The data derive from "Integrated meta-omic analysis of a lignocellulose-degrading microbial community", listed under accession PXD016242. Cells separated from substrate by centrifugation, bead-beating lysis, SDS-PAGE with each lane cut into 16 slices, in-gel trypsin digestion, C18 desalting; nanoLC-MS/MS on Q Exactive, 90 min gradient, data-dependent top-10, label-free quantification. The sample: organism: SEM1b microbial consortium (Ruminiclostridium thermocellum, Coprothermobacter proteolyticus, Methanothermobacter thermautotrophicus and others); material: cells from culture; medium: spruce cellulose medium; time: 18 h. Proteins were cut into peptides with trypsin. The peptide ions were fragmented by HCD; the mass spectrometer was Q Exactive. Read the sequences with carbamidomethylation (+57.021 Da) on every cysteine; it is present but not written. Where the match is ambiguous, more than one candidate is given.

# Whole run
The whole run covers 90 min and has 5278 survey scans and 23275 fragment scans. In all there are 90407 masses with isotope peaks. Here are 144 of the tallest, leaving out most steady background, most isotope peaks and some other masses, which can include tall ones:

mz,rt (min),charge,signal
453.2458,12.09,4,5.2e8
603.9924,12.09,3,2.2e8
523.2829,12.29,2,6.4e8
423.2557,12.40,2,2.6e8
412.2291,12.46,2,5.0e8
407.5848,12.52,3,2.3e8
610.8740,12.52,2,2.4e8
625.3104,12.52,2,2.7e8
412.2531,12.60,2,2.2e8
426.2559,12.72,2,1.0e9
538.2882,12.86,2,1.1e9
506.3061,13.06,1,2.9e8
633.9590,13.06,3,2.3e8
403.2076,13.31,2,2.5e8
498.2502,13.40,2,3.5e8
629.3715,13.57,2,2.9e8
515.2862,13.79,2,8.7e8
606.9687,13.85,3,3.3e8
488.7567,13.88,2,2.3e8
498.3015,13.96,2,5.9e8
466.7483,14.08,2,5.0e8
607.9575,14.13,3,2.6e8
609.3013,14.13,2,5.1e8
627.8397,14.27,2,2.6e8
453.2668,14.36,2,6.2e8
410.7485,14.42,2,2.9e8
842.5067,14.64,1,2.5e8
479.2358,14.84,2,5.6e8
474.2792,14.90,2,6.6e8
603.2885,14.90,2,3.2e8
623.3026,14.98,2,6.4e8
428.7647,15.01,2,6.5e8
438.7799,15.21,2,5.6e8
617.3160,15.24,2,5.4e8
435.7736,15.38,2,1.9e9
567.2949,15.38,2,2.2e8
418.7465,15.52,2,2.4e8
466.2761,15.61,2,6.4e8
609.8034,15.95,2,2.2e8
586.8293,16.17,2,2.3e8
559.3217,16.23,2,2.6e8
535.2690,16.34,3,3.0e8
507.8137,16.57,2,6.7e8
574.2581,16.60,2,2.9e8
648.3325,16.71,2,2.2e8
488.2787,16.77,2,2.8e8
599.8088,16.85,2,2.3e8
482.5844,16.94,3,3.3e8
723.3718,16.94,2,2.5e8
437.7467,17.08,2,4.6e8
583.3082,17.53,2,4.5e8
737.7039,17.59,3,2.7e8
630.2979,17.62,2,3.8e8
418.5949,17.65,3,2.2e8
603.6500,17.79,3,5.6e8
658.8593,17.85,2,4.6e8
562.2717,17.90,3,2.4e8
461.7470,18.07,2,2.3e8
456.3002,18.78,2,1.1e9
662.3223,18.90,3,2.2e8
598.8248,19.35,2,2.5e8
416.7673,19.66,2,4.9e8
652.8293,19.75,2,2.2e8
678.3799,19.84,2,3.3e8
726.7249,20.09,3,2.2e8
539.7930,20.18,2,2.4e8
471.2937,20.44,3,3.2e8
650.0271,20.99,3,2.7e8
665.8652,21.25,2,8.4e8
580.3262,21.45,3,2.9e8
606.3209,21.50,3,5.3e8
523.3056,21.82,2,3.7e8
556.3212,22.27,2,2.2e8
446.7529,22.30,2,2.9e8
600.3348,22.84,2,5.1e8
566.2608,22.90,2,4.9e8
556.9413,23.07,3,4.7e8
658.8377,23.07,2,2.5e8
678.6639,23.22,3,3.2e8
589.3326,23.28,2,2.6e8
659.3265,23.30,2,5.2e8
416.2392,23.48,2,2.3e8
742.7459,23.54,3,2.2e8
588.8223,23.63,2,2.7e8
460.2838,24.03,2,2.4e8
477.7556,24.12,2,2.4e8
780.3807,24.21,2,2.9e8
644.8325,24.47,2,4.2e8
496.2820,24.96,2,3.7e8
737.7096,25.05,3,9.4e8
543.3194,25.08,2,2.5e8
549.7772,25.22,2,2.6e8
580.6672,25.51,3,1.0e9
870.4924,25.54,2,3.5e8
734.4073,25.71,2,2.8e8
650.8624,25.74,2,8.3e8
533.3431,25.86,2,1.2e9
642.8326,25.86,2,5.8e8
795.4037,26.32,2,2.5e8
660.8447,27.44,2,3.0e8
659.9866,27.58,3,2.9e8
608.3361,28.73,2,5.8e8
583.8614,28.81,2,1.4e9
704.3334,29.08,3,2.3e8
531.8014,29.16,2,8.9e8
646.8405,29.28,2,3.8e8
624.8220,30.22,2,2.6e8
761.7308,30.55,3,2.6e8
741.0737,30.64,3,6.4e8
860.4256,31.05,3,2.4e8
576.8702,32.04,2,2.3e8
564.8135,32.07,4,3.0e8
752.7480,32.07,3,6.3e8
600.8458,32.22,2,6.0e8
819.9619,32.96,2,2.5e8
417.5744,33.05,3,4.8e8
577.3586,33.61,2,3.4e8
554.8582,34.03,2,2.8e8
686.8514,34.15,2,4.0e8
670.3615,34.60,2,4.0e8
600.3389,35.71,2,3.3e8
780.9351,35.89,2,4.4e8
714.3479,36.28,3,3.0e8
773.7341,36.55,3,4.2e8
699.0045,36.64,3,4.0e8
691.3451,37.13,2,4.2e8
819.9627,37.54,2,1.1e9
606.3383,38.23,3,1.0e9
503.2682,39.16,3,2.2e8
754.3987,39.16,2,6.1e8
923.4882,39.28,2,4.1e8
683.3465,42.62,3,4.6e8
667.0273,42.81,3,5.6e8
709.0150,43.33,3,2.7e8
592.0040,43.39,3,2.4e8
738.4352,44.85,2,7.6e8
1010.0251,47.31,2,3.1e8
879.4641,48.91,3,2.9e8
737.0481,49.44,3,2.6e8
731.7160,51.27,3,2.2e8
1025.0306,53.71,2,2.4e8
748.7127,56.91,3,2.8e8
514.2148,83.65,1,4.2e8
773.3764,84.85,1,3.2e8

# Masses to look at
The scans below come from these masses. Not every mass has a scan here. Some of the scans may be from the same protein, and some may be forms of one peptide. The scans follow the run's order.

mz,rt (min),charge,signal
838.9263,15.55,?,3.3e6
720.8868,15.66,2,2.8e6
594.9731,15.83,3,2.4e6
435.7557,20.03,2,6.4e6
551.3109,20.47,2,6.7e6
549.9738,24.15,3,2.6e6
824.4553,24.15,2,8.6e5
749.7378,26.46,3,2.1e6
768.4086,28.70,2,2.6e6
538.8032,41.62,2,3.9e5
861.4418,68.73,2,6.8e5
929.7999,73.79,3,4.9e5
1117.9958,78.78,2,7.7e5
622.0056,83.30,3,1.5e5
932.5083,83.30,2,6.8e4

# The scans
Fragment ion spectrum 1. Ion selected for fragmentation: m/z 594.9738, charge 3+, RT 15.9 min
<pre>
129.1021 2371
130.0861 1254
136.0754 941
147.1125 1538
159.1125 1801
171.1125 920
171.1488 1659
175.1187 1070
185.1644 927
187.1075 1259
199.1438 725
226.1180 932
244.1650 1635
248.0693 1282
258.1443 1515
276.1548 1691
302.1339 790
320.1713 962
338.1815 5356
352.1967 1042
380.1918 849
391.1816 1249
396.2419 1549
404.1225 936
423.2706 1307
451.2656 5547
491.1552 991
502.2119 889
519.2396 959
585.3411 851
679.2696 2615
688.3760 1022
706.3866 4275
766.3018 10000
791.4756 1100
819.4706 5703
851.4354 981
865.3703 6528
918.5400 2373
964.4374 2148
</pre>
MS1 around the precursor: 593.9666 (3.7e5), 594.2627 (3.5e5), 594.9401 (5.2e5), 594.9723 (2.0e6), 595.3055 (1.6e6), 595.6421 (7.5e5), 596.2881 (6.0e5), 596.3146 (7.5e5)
Peak identities: int. VS-CO 159.1125; int. GI 171.1125; int. VV-CO 171.1488; y1 175.1187; int. VS 187.1075; int. VV 199.1438; int. SC 248.0693; int. THV-H2O 320.1713; int. THV 338.1815; b3 352.1967; a4 423.2706; b4 451.2656; b7-H2O 688.3760; b7 706.3866; a8 791.4756; b8 819.4706; y7 865.3703; b9 918.5400; y8 964.4374
Putative peptide: ITHVPTGIVVSCQSER (confidence 0.75)

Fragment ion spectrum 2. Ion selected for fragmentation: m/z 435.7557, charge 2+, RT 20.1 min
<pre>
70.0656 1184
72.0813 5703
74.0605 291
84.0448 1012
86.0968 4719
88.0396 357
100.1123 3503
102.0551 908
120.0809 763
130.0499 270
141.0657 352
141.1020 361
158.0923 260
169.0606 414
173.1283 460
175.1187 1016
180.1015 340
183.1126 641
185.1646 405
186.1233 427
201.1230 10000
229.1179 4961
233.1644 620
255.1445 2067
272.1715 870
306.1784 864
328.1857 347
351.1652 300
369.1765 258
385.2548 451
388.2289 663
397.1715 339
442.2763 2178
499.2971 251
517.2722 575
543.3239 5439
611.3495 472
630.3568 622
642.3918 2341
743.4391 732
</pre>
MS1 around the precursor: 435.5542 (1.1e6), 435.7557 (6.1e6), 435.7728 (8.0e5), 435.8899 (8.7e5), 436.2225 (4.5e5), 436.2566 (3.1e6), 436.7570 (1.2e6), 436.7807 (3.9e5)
Peak identities: imm(P) 70.0656; imm(V) 72.0813; imm(T) 74.0605; imm(L/I) 86.0968; a1 88.0396; y1-NH3 158.0923; y1 175.1187; a2 201.1230; b2 229.1179; y2-NH3 255.1445; y2 272.1715; b3 328.1857; y3 385.2548; y4 442.2763; y5 543.3239; y6 642.3918
Putative peptide: DLVTGLPR (confidence 0.99)
Protein: Cell shape-determining protein MreB (mreB, L7VH69, Thermoclostridium stercorarium)

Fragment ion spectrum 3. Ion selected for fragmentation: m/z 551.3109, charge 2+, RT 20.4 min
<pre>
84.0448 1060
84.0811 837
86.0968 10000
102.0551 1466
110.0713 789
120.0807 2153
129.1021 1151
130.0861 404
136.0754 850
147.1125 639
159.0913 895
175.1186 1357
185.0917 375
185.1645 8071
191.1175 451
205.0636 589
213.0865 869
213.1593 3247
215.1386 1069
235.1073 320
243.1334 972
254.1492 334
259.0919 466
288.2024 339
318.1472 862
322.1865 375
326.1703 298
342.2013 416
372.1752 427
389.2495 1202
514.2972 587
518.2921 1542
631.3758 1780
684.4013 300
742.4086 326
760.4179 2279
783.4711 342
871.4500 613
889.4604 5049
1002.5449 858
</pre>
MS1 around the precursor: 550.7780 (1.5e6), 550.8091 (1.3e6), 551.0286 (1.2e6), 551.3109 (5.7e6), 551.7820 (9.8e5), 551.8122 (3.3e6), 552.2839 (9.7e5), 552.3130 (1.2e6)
Peak identities: imm(E-H2O) 84.0448; imm(K-NH3) 84.0811; imm(L/I) 86.0968; imm(E) 102.0551; y1-H2O 129.1021; y1-NH3 130.0861; y1 147.1125; a2 185.1645; b2 213.1593; b3 342.2013; y3 389.2495; y4 518.2921; y5 631.3758; y6-H2O 742.4086; y6 760.4179; y7-H2O 871.4500; y7 889.4604; y8 1002.5449
Putative peptide: VLEEIEELK (confidence 0.90)
Protein: Putative dehydrogenase (Anamo_1282, I4BX87, Acetomicrobium mobile)

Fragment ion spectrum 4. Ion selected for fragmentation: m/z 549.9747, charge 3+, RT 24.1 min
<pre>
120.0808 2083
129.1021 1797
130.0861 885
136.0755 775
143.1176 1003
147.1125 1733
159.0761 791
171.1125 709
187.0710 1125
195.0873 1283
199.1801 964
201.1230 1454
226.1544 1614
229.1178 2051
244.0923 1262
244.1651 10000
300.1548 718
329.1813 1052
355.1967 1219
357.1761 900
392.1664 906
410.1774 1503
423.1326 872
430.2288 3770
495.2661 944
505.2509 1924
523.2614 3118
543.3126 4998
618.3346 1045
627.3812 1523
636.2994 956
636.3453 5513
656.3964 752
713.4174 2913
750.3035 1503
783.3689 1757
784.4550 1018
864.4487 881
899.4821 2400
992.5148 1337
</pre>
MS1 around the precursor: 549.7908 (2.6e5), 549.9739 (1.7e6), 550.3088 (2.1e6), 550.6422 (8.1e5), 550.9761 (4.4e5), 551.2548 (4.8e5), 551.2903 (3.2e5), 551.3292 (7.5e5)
Peak identities: y1-H2O 129.1021; y1-NH3 130.0861; int. GI-CO 143.1176; y1 147.1125; int. DA-CO 159.0761; int. GI 171.1125; int. DA 187.0710; b2 195.0873; int. ID-CO 201.1230; y2-H2O 226.1544; int. ID 229.1178; int. DAG 244.0923; y2 244.1651; int. IDA 300.1548; int. NTL 329.1813; y3-H2O 355.1967; int. IDAG 357.1761; b4-H2O 392.1664; b4 410.1774; y4 430.2288; a5 495.2661; b5-H2O 505.2509; b5 523.2614; y5 543.3126; b6-H2O 618.3346; b6 636.3453; y6 656.3964; y7 713.4174; y8 784.4550; b8 864.4487; y9 899.4821; b10 992.5148
Putative peptide: GHNTLLIDAGIIGEPK (confidence 0.99)
Protein: Transcriptional regulator (COPRO5265_1585, B5Y6G2, Coprothermobacter proteolyticus)

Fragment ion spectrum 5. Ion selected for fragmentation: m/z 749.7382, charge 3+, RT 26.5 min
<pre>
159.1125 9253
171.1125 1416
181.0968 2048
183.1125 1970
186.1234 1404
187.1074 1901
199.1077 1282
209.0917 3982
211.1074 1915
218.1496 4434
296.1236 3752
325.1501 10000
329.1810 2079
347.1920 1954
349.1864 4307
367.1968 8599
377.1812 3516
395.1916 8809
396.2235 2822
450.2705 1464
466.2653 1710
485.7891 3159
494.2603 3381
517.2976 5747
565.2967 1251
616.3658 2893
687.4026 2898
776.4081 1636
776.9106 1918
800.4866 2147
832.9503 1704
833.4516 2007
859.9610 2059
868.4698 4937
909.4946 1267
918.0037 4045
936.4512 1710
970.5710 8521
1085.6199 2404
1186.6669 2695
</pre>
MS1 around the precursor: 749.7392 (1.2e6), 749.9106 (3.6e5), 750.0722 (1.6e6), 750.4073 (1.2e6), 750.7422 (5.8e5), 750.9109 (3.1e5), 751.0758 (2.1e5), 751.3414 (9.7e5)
Peak identities: int. SV-CO 159.1125; int. VA 171.1125; int. SV 187.1074; a2 199.1077; b2-H2O 209.0917; y2 218.1496; b3-H2O 296.1236; y3-H2O 329.1810; y3 347.1920; b4-H2O 395.1916; b5-H2O 494.2603; y5 517.2976; b6-H2O 565.2967; y6 616.3658; y7 687.4026; y15^2 776.4081; y15^2 13C 776.9106; y8 800.4866; y16^2 832.9503; y16^2 13C 833.4516; y17-NH3^2 859.9610; y17^2 868.4698; y18-NH3^2 909.4946; y18^2 918.0037; y11 1085.6199; y12 1186.6669
Putative peptide: EPSVVAINNHTGEVLAVGIEAK (confidence 0.99)
Protein: Cell shape-determining protein MreB (mreB, L7VH69, Thermoclostridium stercorarium)

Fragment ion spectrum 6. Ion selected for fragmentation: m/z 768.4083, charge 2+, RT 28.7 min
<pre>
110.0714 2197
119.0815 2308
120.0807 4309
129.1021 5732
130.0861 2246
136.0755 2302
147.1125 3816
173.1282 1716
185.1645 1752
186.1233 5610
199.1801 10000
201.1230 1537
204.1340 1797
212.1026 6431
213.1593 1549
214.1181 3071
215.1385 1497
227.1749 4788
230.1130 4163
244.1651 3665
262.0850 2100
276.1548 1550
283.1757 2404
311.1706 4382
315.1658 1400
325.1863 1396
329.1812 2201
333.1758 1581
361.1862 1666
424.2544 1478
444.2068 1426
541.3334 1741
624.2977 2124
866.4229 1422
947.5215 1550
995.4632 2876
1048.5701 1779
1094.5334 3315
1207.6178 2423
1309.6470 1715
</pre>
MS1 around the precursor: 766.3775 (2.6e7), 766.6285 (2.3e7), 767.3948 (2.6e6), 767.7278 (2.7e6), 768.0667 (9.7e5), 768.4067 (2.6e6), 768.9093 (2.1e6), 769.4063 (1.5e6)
Peak identities: y1-H2O 129.1021; y1-NH3 130.0861; imm(Y) 136.0755; y1 147.1125; int. TV-CO 173.1282; int. VL-CO 185.1645; y2-H2O 186.1233; int. TV 201.1230; y2 204.1340; b3-H2O 212.1026; int. VL 213.1593; b3 230.1130; b4-H2O 311.1706; y3-H2O 315.1658; b4 329.1812; y3 333.1758; b5-H2O 424.2544; y4-NH3 444.2068; b6 541.3334; y5 624.2977; y7 866.4229; y8 995.4632; y9 1094.5334; y10 1207.6178
Putative peptide: GATVLVEELYQEGK (confidence 0.90)
Protein: Transcriptional regulator (COPRO5265_1585, B5Y6G2, Coprothermobacter proteolyticus)

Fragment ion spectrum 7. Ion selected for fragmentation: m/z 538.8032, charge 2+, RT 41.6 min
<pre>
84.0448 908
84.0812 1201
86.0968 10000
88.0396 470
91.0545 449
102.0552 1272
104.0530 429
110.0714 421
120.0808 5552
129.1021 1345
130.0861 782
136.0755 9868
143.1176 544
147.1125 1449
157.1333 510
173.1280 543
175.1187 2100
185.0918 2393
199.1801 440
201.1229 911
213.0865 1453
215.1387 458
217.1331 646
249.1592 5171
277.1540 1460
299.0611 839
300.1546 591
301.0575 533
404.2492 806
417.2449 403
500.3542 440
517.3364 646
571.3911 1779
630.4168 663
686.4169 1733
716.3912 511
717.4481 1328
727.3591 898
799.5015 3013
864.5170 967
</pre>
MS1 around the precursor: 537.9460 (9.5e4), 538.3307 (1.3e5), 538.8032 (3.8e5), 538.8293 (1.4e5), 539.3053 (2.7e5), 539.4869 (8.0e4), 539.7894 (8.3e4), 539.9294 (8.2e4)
Peak identities: imm(K-NH3) 84.0812; imm(L/I) 86.0968; a1 88.0396; imm(F) 120.0808; y1-H2O 129.1021; y1-NH3 130.0861; y1 147.1125; int. SL-CO 173.1280; a2 185.0918; int. SL 201.1229; b2 213.0865; y4 404.2492; y5 517.3364; y6 630.4168; y7 717.4481; y8 864.5170
Putative peptide: DPFSLLGSIK (confidence 0.99)
Protein: Histidinol dehydrogenase (hisD, L7VS10, Thermoclostridium stercorarium)
Probably mixed in: YLLDALLVR [z=2] - y1 175.1187; b2 277.1540; y4 500.3542; y5 571.3911; y6 686.4169; y7 799.5015

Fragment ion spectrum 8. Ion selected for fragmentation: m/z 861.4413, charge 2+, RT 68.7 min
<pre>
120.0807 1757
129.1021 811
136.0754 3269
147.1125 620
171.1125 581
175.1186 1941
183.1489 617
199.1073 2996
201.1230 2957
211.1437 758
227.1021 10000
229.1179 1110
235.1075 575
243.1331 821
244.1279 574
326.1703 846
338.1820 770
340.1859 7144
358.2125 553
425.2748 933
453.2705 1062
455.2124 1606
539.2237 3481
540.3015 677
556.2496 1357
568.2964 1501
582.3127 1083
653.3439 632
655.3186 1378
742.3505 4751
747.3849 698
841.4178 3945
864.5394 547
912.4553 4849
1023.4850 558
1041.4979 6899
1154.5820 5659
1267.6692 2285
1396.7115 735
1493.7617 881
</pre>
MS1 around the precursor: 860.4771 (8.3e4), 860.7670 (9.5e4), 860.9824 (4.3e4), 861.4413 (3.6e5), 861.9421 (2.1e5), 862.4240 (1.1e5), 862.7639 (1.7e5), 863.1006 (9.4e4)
Peak identities: -
Putative peptide: no confident match

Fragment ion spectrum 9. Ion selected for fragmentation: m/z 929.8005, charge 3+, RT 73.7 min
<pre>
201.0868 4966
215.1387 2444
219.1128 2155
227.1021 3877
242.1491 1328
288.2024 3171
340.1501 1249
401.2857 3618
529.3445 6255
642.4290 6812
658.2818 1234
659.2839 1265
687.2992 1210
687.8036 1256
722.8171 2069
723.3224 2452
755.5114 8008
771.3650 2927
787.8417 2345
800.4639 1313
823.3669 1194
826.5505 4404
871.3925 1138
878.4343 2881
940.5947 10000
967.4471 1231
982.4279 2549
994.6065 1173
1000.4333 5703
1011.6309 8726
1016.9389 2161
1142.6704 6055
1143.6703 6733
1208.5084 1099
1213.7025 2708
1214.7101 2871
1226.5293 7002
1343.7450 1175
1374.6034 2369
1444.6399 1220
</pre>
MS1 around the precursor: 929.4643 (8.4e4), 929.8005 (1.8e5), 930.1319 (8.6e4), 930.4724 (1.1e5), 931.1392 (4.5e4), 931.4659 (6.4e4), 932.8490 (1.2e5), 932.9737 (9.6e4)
Peak identities: int. AE 201.0868; a2 215.1387; int. FA 219.1128; int. PE 227.1021; int. LQ 242.1491; y2 288.2024; b3-H2O 340.1501; y3 401.2857; y4 529.3445; y5 642.4290; b5 658.2818; b5 13C 659.2839; b11^2 687.2992; b11^2 13C 687.8036; b12^2 722.8171; b12^2 13C 723.3224; y6 755.5114; b6 771.3650; y7 826.5505; y8 940.5947; b8-H2O 982.4279; y9-NH3 994.6065; b8 1000.4333; y9 1011.6309; y10 1142.6704; y10 13C 1143.6703; b10-H2O 1208.5084; y11 1213.7025; y11 13C 1214.7101; b10 1226.5293; b12 1444.6399
Putative peptide: ELDYHINDPEFAEAMANALLQLIR via the M+1 peak (confidence 0.99)
Protein: Transcriptional regulator (COPRO5265_1585, B5Y6G2, Coprothermobacter proteolyticus)

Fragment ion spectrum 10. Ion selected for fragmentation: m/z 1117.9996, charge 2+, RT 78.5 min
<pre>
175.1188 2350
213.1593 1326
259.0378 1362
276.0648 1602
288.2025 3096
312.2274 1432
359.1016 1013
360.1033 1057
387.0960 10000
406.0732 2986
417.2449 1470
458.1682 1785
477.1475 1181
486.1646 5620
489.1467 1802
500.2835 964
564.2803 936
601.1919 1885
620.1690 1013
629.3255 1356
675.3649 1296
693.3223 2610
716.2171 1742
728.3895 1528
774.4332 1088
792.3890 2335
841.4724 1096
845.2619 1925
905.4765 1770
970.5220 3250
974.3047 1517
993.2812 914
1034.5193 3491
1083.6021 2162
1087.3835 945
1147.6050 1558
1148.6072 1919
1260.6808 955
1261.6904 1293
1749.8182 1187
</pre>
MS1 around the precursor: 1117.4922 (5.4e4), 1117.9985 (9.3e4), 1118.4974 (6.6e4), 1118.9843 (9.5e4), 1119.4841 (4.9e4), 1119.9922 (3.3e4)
Peak identities: -
Putative peptide: unidentified

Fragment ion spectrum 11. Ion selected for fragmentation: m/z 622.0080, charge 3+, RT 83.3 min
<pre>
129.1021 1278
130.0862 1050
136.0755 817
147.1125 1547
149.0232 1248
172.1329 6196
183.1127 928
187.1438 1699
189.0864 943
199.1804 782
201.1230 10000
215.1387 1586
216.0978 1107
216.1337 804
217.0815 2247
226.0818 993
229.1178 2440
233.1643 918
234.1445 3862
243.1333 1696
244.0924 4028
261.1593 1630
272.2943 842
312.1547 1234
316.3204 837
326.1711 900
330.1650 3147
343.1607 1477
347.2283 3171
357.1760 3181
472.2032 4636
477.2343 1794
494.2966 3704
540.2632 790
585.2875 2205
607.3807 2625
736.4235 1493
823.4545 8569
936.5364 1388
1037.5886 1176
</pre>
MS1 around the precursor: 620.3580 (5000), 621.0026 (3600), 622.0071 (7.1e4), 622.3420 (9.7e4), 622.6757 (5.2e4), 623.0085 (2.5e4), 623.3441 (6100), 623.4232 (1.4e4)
Peak identities: y1-H2O 129.1021; y1-NH3 130.0862; y1 147.1125; int. TI-CO 187.1438; int. SE-CO 189.0864; a2 201.1230; int. TI 215.1387; int. NE-CO 216.0978; y2-H2O 216.1337; int. SE 217.0815; int. NE-H2O 226.0818; b2 229.1178; int. IF-CO 233.1643; y2 234.1445; int. EI 243.1333; int. NE 244.0924; int. IF 261.1593; int. ISE-H2O 312.1547; int. ISE 330.1650; b3 343.1607; y3 347.2283; int. LNE 357.1760; b4 472.2032; int. SEIF 477.2343; y4 494.2966; b5 585.2875; y5 607.3807; y6 736.4235; y7 823.4545; y8 936.5364; y9 1037.5886
Putative peptide: DLNEILETISEIFLSK (confidence 0.90)
Protein: TldD/PmbA family (COPRO5265_1275, B5Y9Y1, Coprothermobacter proteolyticus)

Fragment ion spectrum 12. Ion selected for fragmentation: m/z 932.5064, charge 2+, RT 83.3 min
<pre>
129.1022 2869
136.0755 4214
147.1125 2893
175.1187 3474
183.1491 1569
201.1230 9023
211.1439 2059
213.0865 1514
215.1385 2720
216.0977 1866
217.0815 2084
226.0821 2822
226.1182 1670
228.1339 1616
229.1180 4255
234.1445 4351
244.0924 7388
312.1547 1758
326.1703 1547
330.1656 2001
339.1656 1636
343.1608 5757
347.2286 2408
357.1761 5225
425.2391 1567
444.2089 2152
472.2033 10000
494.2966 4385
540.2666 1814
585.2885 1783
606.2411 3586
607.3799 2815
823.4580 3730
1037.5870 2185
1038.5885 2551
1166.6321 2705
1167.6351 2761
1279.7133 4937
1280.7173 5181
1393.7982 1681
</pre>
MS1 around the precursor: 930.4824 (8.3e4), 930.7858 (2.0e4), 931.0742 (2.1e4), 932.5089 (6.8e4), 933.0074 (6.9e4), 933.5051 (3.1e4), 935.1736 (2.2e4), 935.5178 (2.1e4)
Same neutral mass as scan 11, at another charge and at about the same time. Recurring here: scan 11's b5, y1, y2, y3, y4, y5, y7 and y9.
Peak identities: y1-H2O 129.1022; y1 147.1125; a2 201.1230; int. TI 215.1385; int. NE-CO 216.0977; int. SE 217.0815; int. NE-H2O 226.0821; int. LN 228.1339; b2 229.1180; y2 234.1445; int. NE 244.0924; int. ISE-H2O 312.1547; int. ISE 330.1656; int. LNE-H2O 339.1656; b3 343.1608; y3 347.2286; int. LNE 357.1761; a4 444.2089; b4 472.2033; y4 494.2966; b5 585.2885; y5 607.3799; y7 823.4580; y9 1037.5870; y9 13C 1038.5885; y10 1166.6321; y10 13C 1167.6351; y11 1279.7133; y11 13C 1280.7173
Putative peptide: DLNEILETISEIFLSK (confidence 0.90)
Protein: TldD/PmbA family (COPRO5265_1275, B5Y9Y1, Coprothermobacter proteolyticus)

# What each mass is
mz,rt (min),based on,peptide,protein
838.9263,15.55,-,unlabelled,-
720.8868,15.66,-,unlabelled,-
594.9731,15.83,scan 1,ITHVPTGIVVSCQSER (uncertain),-
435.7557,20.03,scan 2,DLVTGLPR,mreB
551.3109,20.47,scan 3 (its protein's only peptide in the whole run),VLEEIEELK,Putative dehydrogenase (I4BX87) (rests on one peptide)
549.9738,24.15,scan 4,GHNTLLIDAGIIGEPK,Transcriptional regulator (B5Y6G2)
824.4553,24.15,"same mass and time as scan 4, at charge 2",GHNTLLIDAGIIGEPK,Transcriptional regulator (B5Y6G2)
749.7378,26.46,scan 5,EPSVVAINNHTGEVLAVGIEAK,mreB
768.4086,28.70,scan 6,GATVLVEELYQEGK,Transcriptional regulator (B5Y6G2)
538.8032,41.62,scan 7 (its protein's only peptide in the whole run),DPFSLLGSIK,hisD (rests on one peptide)
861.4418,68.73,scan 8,unlabelled,-
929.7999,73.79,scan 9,ELDYHINDPEFAEAMANALLQLIR via the M+1 peak,Transcriptional regulator (B5Y6G2)
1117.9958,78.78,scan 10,unlabelled,-
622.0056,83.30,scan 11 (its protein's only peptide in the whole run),DLNEILETISEIFLSK,TldD/PmbA family (B5Y9Y1) (rests on one peptide)
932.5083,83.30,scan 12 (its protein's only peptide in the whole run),DLNEILETISEIFLSK,TldD/PmbA family (B5Y9Y1) (rests on one peptide)

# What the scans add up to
- Scans 2 and 5: 2 peptides of Cell shape-determining protein MreB (mreB, L7VH69, Thermoclostridium stercorarium). These scans cover residues 28-49 and 228-235 of its 338 residues.
- Scans 4, 6 and 9: 3 peptides of Transcriptional regulator (COPRO5265_1585, B5Y6G2, Coprothermobacter proteolyticus). These scans cover residues 29-44, 80-93 and 382-405 of its 410 residues.